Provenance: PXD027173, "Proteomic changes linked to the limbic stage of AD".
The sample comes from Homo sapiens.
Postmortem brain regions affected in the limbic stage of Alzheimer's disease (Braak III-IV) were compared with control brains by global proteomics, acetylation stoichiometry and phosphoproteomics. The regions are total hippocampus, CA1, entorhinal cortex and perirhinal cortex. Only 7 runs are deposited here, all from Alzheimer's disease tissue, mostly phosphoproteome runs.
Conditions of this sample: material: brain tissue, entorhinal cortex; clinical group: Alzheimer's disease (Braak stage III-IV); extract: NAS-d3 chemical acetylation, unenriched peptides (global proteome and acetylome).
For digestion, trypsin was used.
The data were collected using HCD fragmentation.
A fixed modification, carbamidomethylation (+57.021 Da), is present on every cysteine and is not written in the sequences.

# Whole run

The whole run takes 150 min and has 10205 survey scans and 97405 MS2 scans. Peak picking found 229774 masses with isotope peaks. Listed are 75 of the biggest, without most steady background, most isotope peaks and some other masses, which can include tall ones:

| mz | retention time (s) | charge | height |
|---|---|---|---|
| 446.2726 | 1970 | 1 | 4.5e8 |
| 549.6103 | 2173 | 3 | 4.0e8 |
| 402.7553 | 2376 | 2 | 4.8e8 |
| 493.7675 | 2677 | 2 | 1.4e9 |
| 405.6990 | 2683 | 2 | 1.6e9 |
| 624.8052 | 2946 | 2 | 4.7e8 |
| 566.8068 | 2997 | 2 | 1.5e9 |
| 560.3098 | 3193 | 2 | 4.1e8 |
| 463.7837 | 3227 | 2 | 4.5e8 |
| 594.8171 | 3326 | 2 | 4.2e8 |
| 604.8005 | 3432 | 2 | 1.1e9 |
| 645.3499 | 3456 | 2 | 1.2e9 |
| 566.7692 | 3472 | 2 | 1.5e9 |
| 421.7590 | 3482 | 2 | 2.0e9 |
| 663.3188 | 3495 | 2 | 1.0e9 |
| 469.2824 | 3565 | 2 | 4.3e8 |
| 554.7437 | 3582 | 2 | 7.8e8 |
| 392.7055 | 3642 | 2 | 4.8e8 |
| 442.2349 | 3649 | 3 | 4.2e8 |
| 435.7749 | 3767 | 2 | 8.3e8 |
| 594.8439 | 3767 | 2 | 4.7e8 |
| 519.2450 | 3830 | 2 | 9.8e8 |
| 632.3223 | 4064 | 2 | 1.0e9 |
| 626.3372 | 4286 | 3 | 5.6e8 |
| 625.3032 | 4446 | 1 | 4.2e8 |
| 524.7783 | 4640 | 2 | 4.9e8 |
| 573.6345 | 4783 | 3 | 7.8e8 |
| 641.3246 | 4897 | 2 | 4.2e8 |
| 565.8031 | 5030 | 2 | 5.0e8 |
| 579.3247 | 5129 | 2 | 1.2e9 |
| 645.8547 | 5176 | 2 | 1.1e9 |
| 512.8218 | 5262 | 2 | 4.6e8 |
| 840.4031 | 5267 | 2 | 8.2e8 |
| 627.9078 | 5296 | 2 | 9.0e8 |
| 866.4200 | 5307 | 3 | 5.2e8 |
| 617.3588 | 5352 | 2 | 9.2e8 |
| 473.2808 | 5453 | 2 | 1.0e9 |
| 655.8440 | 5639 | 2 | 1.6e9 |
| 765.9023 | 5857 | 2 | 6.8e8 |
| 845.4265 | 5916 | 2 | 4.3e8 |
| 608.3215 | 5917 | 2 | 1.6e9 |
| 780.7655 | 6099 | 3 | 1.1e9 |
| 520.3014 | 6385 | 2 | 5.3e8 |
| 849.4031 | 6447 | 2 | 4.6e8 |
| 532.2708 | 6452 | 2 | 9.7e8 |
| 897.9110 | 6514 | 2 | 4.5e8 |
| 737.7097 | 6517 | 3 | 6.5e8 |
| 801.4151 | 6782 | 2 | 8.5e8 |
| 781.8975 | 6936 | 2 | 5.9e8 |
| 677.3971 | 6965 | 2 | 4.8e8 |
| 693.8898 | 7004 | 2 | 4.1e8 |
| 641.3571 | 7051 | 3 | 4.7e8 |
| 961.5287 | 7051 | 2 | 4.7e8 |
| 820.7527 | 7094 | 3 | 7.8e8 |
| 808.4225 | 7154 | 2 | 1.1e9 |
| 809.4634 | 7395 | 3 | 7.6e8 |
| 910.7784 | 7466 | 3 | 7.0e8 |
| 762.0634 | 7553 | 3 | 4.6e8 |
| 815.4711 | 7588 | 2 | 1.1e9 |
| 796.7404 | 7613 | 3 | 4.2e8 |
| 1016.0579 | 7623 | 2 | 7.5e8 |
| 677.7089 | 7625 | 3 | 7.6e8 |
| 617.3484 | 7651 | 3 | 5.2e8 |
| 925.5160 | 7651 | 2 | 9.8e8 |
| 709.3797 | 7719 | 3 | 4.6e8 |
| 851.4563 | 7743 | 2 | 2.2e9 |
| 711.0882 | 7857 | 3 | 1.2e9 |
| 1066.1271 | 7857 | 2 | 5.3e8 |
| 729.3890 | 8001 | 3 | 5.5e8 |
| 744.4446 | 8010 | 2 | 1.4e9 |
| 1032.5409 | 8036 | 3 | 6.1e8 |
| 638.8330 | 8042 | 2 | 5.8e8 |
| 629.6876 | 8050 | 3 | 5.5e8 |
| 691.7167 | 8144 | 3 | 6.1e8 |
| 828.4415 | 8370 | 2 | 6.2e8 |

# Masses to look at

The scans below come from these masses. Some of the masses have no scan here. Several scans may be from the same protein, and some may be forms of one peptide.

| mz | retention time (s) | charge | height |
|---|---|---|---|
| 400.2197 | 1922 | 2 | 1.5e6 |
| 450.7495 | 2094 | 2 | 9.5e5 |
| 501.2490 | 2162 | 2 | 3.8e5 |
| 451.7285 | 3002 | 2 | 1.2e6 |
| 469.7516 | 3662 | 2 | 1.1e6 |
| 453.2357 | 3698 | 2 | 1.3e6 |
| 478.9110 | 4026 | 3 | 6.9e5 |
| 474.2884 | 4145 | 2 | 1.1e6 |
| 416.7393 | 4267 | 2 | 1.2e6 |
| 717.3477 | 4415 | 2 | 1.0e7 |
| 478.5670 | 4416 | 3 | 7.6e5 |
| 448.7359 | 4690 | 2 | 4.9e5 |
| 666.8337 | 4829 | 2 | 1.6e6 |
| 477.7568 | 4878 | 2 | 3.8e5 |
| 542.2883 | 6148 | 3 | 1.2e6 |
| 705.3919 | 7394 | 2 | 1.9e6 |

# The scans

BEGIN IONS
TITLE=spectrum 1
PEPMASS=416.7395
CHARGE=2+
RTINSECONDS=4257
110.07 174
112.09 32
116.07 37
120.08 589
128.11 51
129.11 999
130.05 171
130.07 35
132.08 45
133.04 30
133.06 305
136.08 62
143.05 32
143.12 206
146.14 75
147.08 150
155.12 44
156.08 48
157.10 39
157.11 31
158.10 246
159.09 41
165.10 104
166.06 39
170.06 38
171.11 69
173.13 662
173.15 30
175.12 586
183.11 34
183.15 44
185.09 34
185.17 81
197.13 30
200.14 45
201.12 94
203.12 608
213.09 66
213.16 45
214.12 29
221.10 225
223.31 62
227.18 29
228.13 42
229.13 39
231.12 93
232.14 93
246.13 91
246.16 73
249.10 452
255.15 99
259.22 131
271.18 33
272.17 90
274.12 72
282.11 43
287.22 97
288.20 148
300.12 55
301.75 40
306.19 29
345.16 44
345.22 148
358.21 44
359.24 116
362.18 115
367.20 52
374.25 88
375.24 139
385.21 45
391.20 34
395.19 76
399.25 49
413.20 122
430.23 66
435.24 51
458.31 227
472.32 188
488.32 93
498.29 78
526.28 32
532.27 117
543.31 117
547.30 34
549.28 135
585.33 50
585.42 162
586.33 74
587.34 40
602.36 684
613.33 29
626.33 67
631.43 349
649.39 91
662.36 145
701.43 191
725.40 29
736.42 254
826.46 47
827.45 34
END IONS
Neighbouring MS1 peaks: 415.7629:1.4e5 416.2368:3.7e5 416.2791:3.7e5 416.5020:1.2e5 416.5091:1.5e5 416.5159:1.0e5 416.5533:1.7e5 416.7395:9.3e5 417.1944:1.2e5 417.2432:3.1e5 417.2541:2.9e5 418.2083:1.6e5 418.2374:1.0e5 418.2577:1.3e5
Match: MVNISLR [0.99]
Protein: Prohibitin-2 (PHB2, Q99623)
Identified fragments: y5+ 602.36 | a2+ 203.12 | y1+ 175.12 | y6+ 701.43 | y2+ 288.20 | y3+ 375.24 | b2+ 231.12 | y4+ 488.32 | y5-NH3+ 585.33 | y3-NH3+ 358.21 | b3+ 345.16 | y2-NH3+ 271.18 | imm R-NH3 112.09 | y1-H2O+ 157.11

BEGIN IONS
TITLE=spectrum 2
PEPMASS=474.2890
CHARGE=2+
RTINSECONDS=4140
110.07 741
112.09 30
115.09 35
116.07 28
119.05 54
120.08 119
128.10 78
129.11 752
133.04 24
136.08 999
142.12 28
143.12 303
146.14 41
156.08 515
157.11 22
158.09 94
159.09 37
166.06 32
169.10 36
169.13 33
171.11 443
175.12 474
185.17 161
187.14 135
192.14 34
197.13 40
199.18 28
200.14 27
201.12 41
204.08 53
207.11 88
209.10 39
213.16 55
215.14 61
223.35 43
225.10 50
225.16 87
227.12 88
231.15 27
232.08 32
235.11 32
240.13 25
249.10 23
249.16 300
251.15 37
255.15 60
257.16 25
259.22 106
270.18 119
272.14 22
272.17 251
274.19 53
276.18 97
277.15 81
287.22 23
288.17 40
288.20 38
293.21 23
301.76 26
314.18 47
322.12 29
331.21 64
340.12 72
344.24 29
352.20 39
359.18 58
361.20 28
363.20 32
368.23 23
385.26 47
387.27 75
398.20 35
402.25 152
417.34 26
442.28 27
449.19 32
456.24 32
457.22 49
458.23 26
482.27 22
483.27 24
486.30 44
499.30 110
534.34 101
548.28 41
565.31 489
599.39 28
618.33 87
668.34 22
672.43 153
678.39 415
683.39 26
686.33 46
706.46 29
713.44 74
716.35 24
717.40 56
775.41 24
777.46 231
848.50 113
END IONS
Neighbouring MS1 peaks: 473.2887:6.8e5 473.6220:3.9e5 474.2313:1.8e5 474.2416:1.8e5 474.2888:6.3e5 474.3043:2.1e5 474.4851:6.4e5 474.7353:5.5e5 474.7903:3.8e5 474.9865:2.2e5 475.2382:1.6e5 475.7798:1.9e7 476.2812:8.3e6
Match: VAVIYAGVR [0.99]
Protein: ATP synthase F(1) complex subunit alpha, mitochondrial (ATP5F1A, P25705)
Identified fragments: imm Y 136.08 | y5+ 565.31 | y1+ 175.12 | b2+ 171.11 | y6+ 678.39 | a2+ 143.12 | y7+ 777.46 | y4+ 402.25 | b3+ 270.18 | y8+ 848.50 | y1-NH3+ 158.09 | y3+ 331.21 | y2+ 274.19 | y3-NH3+ 314.18 | y5-NH3+ 548.28 | imm R-NH3 112.09 | y2-NH3+ 257.16 | y1-H2O+ 157.11

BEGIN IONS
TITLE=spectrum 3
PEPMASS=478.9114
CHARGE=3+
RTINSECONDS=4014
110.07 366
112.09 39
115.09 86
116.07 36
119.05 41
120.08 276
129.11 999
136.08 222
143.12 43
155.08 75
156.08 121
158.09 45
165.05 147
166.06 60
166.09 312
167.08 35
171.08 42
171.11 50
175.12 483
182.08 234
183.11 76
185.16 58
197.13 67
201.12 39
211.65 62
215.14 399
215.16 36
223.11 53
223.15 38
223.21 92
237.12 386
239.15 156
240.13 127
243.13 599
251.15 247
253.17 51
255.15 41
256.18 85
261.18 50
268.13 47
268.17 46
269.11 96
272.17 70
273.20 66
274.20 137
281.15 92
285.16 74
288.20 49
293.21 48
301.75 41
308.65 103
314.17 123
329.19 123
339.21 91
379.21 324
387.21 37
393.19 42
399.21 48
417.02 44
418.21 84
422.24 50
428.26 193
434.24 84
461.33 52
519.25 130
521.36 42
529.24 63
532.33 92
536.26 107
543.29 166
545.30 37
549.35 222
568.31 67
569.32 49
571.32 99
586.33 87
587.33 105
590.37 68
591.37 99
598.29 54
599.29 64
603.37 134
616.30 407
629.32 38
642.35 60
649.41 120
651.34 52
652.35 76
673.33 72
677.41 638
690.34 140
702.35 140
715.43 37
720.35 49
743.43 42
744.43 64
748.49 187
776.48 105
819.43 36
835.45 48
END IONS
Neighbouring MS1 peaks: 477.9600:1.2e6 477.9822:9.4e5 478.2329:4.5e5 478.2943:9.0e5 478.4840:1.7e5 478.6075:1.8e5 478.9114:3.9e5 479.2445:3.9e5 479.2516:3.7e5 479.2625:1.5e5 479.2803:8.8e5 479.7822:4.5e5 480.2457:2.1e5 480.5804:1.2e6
Match: MHPGLPSVPTQDR [0.99]
Protein: Major facilitator superfamily domain-containing protein 4A (MFSD4A, Q8N468)
Identified fragments: y1+ 175.12 | y5+ 616.30 | imm H 110.07 | y4+ 519.25 | b5+ 536.26 | y5++ 308.65 | b2+ 269.11 | y3+ 418.21 | y12++ 652.35 | y5-NH3+ 599.29 | y5-H2O+ 598.29 | b7+ 720.35 | y1-NH3+ 158.09 | y7-NH3++ 393.19 | imm R-NH3 112.09 | b8+ 819.43

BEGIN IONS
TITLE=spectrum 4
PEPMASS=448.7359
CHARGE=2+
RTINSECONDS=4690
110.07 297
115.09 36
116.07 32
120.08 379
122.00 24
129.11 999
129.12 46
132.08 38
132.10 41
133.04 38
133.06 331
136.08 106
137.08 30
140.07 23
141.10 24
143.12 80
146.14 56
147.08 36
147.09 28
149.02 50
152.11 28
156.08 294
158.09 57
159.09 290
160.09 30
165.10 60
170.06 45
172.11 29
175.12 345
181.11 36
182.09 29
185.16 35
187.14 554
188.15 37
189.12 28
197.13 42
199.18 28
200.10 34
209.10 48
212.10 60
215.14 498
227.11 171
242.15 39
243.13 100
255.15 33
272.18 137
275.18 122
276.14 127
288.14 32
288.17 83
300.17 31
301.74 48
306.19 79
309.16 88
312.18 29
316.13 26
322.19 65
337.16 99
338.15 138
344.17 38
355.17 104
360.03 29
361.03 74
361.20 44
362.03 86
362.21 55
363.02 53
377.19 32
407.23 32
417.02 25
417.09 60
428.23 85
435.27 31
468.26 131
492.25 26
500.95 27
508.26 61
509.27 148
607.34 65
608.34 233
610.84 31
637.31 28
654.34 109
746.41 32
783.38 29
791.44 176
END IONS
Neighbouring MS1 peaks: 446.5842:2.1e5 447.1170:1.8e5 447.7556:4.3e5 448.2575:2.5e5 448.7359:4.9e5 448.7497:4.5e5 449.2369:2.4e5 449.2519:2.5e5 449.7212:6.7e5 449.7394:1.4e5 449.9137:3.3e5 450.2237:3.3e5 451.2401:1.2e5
Match: LEWIQAH [0.99]
Protein: Intersectin-1 (ITSN1, Q15811) (or a close relative)
Identified fragments: a2+ 215.14 | imm H 110.07 | y1+ 156.08 | imm W 159.09 | y2+ 227.11 | y3-NH3+ 338.15 | y4+ 468.26 | y5+ 654.34 | y3+ 355.17 | b2+ 243.13 | y3-H2O+ 337.16 | int WIQ 428.23 | y2-H2O+ 209.10 | imm W isotope 160.09 | y6+ 783.38 | y5-NH3+ 637.31

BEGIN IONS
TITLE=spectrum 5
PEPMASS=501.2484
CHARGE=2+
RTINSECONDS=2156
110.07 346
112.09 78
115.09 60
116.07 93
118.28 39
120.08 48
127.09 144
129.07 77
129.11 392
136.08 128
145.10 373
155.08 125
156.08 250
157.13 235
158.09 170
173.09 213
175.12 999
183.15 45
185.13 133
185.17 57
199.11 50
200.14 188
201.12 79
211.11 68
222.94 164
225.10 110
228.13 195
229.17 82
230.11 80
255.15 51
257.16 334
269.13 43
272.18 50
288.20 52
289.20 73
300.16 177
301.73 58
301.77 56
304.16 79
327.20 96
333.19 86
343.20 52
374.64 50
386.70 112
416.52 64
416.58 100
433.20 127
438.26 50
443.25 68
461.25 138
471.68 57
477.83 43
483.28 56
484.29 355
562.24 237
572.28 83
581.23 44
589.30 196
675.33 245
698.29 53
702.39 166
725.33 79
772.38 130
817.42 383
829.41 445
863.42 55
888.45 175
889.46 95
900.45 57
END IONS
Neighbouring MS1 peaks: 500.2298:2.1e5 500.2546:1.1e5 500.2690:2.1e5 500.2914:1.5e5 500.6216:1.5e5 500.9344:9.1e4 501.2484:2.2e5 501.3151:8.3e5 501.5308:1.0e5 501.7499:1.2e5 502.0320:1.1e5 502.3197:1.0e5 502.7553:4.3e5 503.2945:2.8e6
Match: TAGPLEEER [0.99]
Protein: Biliverdin reductase A (BLVRA, P53004)
Identified fragments: y1+ 175.12 | y7+ 829.41 | a2+ 145.10 | y5+ 675.33 | y4+ 562.24 | b2+ 173.09 | y1-NH3+ 158.09 | y6+ 772.38 | y3+ 433.20 | b2-H2O+ 155.08 | y6++ 386.70 | b3+ 230.11 | y2+ 304.16 | imm R-NH3 112.09 | y8+ 900.45

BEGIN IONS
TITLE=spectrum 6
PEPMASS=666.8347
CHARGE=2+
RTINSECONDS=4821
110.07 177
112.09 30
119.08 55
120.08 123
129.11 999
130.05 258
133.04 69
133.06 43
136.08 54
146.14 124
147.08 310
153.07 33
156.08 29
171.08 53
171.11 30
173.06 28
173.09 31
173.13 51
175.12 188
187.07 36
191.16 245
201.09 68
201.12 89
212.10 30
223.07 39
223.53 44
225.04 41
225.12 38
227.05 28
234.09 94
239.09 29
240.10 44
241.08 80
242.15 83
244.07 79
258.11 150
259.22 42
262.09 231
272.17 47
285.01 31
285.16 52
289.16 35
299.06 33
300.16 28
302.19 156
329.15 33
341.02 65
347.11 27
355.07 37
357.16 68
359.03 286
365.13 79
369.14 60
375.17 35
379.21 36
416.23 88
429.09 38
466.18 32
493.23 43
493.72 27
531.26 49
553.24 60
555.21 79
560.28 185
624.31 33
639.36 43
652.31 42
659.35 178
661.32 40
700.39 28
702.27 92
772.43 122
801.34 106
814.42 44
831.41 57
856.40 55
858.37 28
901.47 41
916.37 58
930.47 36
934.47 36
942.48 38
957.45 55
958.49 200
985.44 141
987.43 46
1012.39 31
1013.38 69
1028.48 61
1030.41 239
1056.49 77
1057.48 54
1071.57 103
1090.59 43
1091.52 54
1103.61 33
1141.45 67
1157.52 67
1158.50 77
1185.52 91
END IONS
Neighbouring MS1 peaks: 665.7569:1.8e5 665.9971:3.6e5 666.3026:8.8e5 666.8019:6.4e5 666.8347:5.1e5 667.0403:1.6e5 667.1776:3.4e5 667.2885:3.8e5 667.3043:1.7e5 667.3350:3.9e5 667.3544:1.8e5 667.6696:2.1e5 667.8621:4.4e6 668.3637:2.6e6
Match: CTLGEIVGSPGSR [0.99]
Protein: Copine-5 (CPNE5, Q9HCH3)
Identified fragments: b2+ 262.09 | y10+ 958.49 | y1+ 175.12 | y6+ 560.28 | y7+ 659.35 | y8+ 772.43 | y11+ 1071.57 | a2+ 234.09 | y4+ 416.23 | b2-H2O+ 244.07 | a1+ 133.04 | b3-H2O+ 357.16 | y9+ 901.47 | b3+ 375.17 | imm R-NH3 112.09

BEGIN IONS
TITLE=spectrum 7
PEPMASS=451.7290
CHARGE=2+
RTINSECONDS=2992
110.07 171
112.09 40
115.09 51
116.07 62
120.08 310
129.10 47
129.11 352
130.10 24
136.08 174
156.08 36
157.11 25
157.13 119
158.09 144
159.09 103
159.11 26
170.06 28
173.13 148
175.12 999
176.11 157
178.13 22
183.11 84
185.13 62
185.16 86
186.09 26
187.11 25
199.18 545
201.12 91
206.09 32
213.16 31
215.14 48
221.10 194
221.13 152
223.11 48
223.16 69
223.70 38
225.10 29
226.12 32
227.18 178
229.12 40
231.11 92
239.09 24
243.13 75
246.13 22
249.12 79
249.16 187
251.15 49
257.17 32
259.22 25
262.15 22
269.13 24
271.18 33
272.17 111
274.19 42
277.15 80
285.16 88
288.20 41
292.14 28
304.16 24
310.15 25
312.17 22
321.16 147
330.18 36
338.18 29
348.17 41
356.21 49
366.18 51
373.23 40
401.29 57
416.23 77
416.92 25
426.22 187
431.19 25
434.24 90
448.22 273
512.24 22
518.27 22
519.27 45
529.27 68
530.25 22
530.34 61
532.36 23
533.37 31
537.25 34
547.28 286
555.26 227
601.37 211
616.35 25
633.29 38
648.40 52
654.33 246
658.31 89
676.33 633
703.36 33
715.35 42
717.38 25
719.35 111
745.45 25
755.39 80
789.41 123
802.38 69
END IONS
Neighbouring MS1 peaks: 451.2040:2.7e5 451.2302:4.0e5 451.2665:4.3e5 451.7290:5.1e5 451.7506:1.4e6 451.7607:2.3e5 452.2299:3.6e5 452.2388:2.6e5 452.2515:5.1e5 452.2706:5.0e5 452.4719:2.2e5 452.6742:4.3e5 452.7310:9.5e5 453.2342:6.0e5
Match: FTVEGGHR [0.99]
Protein: Prohibitin-2 (PHB2, Q99623)
Identified fragments: y1+ 175.12 | imm F 120.08 | y6+ 654.33 | y5+ 555.26 | y4+ 426.22 | imm H 110.07 | a2+ 221.13 | y1-NH3+ 158.09 | b2-H2O+ 231.11 | y7+ 755.39 | b2+ 249.12 | imm R-NH3 112.09 | b3-H2O+ 330.18 | y5-H2O+ 537.25 | y1-H2O+ 157.11 | y5-H2O++ 269.13

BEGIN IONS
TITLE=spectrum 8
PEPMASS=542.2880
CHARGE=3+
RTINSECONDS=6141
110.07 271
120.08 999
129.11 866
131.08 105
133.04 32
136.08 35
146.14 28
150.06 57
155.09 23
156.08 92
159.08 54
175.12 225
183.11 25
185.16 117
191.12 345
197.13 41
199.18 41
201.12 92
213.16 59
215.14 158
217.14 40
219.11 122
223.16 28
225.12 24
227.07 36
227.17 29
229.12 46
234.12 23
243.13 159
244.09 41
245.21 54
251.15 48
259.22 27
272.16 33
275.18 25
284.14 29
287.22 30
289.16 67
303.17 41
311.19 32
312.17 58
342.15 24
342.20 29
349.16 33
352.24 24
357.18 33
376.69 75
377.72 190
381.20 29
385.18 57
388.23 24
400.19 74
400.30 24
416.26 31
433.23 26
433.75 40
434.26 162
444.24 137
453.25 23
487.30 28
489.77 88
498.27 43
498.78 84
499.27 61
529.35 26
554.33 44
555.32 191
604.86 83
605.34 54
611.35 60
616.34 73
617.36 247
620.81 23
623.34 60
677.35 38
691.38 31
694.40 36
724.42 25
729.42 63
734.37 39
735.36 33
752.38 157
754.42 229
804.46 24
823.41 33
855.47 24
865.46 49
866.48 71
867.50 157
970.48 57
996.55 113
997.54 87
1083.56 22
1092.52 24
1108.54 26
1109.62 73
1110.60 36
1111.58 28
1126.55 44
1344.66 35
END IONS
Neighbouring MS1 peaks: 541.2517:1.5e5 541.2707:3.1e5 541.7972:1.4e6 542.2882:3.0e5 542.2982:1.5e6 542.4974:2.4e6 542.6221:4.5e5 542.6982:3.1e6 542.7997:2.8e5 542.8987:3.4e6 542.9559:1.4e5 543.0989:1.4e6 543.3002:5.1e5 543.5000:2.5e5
Match: SALLENMHIEQLAR [0.90]
Protein: Isoform 2 of Nuclear receptor coactivator 7 (NCOA7, Q8NI08-2) (or a close relative)
Identified fragments: imm H 110.07 | y1+ 175.12 | a2+ 131.08 | y8+ 997.54 | y5+ 616.34 | y7+ 866.48 | y6+ 729.42 | y8++ 499.27 | b2+ 159.08 | y7++ 433.75 | y11++ 677.35 | b3+ 272.16 | y9+ 1111.58 | y4+ 487.30 | y10++ 620.81

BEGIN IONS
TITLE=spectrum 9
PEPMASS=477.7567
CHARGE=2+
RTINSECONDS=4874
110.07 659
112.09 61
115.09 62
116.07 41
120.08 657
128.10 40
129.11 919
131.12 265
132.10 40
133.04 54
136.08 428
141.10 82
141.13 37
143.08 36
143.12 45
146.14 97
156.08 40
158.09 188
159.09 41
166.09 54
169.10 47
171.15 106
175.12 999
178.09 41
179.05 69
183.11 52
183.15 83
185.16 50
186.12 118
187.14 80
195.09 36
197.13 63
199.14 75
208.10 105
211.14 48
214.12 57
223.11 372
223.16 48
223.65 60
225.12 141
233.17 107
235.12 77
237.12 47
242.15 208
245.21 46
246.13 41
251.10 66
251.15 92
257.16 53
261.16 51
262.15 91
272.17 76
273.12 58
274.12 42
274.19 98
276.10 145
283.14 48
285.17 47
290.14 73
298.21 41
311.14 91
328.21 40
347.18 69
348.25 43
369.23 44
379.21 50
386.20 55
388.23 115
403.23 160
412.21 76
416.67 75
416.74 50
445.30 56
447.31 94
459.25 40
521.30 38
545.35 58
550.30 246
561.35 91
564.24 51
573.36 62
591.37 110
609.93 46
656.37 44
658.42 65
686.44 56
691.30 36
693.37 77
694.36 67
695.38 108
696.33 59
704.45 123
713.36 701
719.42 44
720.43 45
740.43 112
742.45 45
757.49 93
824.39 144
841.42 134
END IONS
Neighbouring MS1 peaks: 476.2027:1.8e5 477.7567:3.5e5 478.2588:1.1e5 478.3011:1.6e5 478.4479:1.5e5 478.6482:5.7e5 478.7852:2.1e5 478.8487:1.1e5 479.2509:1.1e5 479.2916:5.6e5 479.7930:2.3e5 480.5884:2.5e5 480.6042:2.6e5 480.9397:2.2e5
Match: IQYFLDR [0.98]
Protein: [Pyruvate dehydrogenase (acetyl-transferring)] kinase isozyme 3, mitochondrial (PDK3, Q15120) (or a close relative)
Identified fragments: y1+ 175.12 | y5+ 713.36 | imm F 120.08 | imm Y 136.08 | y4+ 550.30 | b2+ 242.15 | y1-NH3+ 158.09 | y3+ 403.23 | y6-NH3+ 824.39 | b2-NH3+ 225.12 | y6+ 841.42 | y6-H2O++ 412.21 | y2+ 290.14 | imm R-NH3 112.09 | y5-NH3+ 696.33 | y2-NH3+ 273.12 | y3-NH3+ 386.20

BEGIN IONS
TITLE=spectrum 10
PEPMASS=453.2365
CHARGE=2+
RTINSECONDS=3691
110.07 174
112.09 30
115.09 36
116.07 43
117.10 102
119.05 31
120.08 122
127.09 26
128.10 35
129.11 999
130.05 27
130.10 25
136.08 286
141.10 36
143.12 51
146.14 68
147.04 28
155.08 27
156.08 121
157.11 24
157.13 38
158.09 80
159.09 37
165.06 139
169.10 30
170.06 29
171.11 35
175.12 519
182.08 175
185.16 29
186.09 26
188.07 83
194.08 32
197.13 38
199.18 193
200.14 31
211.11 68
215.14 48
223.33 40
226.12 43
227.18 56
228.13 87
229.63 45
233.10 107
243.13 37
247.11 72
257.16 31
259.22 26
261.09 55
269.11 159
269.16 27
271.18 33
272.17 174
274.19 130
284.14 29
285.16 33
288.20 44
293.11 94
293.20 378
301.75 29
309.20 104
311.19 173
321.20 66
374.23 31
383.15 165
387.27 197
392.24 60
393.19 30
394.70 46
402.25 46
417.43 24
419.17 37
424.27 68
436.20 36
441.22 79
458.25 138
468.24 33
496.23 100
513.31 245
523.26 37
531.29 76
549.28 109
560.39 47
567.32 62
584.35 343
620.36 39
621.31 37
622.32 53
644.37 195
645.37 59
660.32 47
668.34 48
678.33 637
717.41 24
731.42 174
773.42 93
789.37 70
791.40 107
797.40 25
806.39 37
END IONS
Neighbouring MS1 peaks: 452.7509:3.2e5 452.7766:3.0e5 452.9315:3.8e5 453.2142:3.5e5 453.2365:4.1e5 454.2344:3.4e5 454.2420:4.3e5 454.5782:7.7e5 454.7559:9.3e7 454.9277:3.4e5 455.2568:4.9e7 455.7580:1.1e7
Match: VQGYPWR [0.99]
Protein: Isoform 2 of Nuclear receptor coactivator 7 (NCOA7, Q8NI08-2) (or a close relative)
Identified fragments: y5+ 678.33 | y1+ 175.12 | imm Y 136.08 | y3+ 458.25 | b2+ 228.13 | y1-NH3+ 158.09 | y3-NH3+ 441.22 | y6-NH3+ 789.37 | b2-NH3+ 211.11 | y6+ 806.39 | y4+ 621.31 | imm W 159.09 | a3+ 257.16 | a2+ 200.14 | imm R-NH3 112.09 | y1-H2O+ 157.11

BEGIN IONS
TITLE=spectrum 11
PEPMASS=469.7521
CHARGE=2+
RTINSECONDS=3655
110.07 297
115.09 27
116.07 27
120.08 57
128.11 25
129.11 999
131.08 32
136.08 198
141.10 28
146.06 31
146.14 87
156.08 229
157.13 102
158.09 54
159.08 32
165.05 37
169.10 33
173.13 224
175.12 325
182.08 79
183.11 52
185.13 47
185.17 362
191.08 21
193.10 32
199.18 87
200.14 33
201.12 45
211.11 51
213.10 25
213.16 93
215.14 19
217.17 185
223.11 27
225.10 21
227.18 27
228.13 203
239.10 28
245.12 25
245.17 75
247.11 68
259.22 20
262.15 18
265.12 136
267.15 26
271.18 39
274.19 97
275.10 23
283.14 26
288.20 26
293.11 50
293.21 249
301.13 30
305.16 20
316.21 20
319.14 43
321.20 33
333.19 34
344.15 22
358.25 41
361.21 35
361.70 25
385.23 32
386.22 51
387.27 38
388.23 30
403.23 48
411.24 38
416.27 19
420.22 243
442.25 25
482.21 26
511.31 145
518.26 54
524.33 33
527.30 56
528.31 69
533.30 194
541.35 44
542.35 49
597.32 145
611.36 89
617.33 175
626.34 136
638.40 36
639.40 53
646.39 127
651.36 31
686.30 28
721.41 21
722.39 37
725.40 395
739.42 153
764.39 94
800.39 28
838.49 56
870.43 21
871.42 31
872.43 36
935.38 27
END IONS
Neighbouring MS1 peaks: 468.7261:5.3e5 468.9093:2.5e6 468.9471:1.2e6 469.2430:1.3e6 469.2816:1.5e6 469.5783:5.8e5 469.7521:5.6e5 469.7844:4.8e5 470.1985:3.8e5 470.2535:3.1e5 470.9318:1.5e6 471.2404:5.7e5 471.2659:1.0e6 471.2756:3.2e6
Match: EYLLSASR [0.99]
Protein: Tyrosine-protein phosphatase non-receptor type 5 (PTPN5, P54829)
Identified fragments: y1+ 175.12 | y4+ 420.22 | imm Y 136.08 | y5+ 533.30 | a2+ 265.12 | y6+ 646.39 | y1-NH3+ 158.09 | b2+ 293.11 | y3+ 333.19 | y2-NH3+ 245.12 | b2-H2O+ 275.10 | y2+ 262.15

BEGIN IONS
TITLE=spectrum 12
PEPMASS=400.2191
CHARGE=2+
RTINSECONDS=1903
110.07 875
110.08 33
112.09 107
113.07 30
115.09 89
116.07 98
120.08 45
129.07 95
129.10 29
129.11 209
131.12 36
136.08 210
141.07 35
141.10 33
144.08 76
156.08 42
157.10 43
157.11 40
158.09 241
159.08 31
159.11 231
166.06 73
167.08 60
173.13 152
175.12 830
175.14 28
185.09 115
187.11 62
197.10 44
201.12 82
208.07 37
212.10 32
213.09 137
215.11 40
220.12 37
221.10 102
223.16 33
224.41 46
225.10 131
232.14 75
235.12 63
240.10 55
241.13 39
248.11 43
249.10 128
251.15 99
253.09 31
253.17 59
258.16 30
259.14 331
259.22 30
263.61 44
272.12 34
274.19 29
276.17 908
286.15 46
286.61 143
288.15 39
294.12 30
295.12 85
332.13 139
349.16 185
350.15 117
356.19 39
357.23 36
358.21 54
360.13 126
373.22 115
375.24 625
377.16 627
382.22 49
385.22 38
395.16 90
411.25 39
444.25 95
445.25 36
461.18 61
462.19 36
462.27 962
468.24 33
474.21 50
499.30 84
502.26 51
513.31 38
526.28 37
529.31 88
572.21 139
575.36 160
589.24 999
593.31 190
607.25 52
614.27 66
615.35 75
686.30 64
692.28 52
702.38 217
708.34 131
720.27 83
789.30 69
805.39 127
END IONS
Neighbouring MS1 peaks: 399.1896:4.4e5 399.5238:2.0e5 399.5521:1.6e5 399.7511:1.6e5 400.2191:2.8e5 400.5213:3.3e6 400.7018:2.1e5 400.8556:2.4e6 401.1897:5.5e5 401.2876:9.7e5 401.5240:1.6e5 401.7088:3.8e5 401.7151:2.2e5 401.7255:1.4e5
Match: PSLEPTR [0.99]
Protein: [Pyruvate dehydrogenase (acetyl-transferring)] kinase isozyme 3, mitochondrial (PDK3, Q15120)
Identified fragments: y2+ 276.17 | y1+ 175.12 | y2-NH3+ 259.14 | y1-NH3+ 158.09 | y6+ 702.38 | b2+ 185.09 | y3+ 373.22 | imm R-NH3 112.09 | b2-H2O+ 167.08 | y4+ 502.26 | a2+ 157.10 | y1-H2O+ 157.11 | y3-NH3+ 356.19 | y2-H2O+ 258.16

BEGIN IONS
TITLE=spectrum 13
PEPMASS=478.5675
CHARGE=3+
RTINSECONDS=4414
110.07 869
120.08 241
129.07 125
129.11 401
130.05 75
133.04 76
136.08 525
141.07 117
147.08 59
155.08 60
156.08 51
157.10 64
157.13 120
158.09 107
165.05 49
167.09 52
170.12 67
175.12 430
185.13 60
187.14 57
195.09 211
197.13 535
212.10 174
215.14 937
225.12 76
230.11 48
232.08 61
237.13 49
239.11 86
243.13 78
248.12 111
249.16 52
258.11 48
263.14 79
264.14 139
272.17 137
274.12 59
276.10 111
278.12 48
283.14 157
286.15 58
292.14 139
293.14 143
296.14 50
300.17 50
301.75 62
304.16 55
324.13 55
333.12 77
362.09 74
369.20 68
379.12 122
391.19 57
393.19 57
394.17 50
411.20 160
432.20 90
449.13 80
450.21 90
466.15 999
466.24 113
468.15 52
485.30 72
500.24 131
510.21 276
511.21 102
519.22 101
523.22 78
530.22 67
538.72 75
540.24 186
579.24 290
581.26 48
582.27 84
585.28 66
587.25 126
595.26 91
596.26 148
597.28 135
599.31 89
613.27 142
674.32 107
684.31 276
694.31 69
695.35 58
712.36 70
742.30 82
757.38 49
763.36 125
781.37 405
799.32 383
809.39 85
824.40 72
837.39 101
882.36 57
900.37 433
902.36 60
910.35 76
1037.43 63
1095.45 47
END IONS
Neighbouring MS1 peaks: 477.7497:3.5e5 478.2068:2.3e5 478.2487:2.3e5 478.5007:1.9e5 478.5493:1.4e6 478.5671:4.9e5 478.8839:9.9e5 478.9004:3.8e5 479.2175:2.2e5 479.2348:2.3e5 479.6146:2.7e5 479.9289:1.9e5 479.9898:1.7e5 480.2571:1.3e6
Match: PNAQELPSMYQR [0.99]
Protein: Prohibitin-2 (PHB2, Q99623)
Identified fragments: imm Y 136.08 | y1+ 175.12 | y6+ 781.37 | y5+ 684.31 | b5+ 540.24 | b2+ 212.10 | b4+ 411.20 | b3+ 283.14 | y4+ 597.28 | y6-H2O+ 763.36 | y3+ 466.24 | y1-NH3+ 158.09 | b5-NH3+ 523.22 | y2-NH3+ 286.15 | y6++ 391.19 | b4-H2O+ 393.19 | b4-NH3+ 394.17

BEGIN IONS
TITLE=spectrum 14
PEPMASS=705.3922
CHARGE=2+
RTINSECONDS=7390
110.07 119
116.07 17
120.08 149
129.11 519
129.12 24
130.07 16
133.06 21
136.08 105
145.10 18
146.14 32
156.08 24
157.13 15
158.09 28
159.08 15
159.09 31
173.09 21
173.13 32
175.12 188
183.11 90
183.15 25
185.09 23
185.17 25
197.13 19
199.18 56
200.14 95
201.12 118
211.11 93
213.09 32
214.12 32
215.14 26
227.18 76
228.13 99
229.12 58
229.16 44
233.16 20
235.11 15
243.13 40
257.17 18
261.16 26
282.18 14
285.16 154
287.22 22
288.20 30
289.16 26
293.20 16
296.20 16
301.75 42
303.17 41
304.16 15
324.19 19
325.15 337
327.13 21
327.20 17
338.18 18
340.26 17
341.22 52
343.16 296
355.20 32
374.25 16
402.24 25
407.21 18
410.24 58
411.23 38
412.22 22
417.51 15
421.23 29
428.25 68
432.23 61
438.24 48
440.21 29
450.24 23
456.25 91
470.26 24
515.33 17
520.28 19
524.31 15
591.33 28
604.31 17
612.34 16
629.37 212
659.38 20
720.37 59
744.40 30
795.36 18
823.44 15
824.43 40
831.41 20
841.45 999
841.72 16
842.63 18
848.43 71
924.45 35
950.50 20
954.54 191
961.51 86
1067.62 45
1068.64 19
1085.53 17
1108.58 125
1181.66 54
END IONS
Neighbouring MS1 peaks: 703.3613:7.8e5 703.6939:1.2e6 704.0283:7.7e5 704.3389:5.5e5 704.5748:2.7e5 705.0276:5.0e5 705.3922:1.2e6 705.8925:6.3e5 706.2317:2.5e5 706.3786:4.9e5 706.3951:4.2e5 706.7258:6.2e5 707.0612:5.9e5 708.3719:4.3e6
Match: EVNLLPDNLLNR [0.99]
Protein: [Pyruvate dehydrogenase (acetyl-transferring)] kinase isozyme 3, mitochondrial (PDK3, Q15120)
Identified fragments: y7+ 841.45 | b3-H2O+ 325.15 | b3+ 343.16 | y5+ 629.37 | y8+ 954.54 | y1+ 175.12 | a2+ 201.12 | int NL 228.13 | int NL-CO 200.14 | b2-H2O+ 211.11 | b4+ 456.25 | int LL 227.18 | a4+ 428.25 | b2+ 229.12 | int LL-CO 199.18 | y10+ 1181.66 | int NLL 341.22 | b4-H2O+ 438.24 | y9+ 1067.62 | y7-NH3+ 824.43 | int VN 214.12 | int PD 213.09 | y6+ 744.40 | y7++ 421.23 | int LPDN 440.21 | y1-NH3+ 158.09 | y2+ 289.16 | y3+ 402.24 | int PD-CO 185.09 | y7-H2O++ 412.22 | int PDN 327.13 | int VNL 327.20 | y4+ 515.33 | y5-NH3+ 612.34 | y7-H2O+ 823.44

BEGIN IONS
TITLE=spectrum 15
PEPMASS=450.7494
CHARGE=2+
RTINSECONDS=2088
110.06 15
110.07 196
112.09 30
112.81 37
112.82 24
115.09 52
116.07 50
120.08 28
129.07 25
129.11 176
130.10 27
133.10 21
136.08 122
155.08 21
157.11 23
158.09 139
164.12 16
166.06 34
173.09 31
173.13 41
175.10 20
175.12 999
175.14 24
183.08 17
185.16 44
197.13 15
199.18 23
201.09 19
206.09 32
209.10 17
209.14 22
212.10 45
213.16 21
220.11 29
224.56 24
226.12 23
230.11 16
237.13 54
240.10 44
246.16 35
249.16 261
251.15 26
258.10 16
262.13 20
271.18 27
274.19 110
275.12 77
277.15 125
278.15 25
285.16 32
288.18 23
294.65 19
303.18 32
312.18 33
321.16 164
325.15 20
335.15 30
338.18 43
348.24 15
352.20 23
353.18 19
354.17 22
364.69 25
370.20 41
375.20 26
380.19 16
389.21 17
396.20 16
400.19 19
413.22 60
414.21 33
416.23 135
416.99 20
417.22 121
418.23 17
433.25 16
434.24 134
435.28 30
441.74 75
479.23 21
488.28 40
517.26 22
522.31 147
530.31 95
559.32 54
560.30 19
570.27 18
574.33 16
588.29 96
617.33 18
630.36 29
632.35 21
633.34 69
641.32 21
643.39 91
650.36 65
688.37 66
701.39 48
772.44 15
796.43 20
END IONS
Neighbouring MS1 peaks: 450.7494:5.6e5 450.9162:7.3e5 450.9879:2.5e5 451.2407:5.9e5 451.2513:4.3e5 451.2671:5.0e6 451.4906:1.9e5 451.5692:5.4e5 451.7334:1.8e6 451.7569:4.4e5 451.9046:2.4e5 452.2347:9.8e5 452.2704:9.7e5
Match: QELLNQR [0.95]
Protein: Intersectin-1 (ITSN1, Q15811)
Identified fragments: y1+ 175.12 | y1-NH3+ 158.09 | y3+ 417.22 | y4+ 530.31 | y5+ 643.39 | precursor-H2O++ 441.74 | b2-H2O+ 240.10 | y2+ 303.18 | imm R-NH3 112.09 | y1-H2O+ 157.11 | b3-NH3+ 354.17 | b3-H2O+ 353.18 | y3-NH3+ 400.19 | a2+ 230.11 | y6+ 772.44

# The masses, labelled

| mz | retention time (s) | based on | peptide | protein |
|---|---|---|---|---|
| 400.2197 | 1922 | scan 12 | PSLEPTR | PDK3 |
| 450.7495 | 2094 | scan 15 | QELLNQR | ITSN1 |
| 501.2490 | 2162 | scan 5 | TAGPLEEER | BLVRA |
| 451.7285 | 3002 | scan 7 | FTVEGGHR | PHB2 |
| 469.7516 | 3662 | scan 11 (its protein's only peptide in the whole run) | EYLLSASR | PTPN5 (rests on one peptide) |
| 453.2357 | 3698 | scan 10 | VQGYPWR | NCOA7 (or a close relative) |
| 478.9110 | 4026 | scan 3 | MHPGLPSVPTQDR | MFSD4A |
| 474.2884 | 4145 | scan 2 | VAVIYAGVR | ATP5F1A |
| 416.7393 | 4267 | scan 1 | MVNISLR | PHB2 |
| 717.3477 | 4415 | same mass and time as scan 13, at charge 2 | PNAQELPSMYQR | PHB2 |
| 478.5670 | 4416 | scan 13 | PNAQELPSMYQR | PHB2 |
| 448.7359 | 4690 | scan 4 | LEWIQAH | ITSN1 (or a close relative) |
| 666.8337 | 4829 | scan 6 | CTLGEIVGSPGSR | CPNE5 |
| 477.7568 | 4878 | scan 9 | IQYFLDR | PDK3 (or a close relative) |
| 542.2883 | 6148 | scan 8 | SALLENMHIEQLAR | NCOA7 (or a close relative) |
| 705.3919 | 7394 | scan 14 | EVNLLPDNLLNR | PDK3 |

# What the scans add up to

- Scans 1, 7 and 13: 3 peptides of Prohibitin-2 (PHB2, Q99623). These scans cover residues 41-48, 101-107 and 112-123 of its 299 residues.
- Scans 4 and 15: 2 peptides of Intersectin-1 (ITSN1, Q15811). These scans cover residues 455-461 and 1433-1439 of its 1721 residues. 1 of the peptides could also come from a close relative.
- Scans 8 and 10: 2 peptides of Isoform 2 of Nuclear receptor coactivator 7 (NCOA7, Q8NI08-2). These scans cover residues 769-782 and 788-794 of its 931 residues. Each could also come from a close relative.
- Scans 9, 12 and 14: 3 peptides of [Pyruvate dehydrogenase (acetyl-transferring)] kinase isozyme 3, mitochondrial (PDK3, Q15120). These scans cover residues 63-74, 147-153 and 311-317 of its 406 residues. 1 of the peptides could also come from a close relative.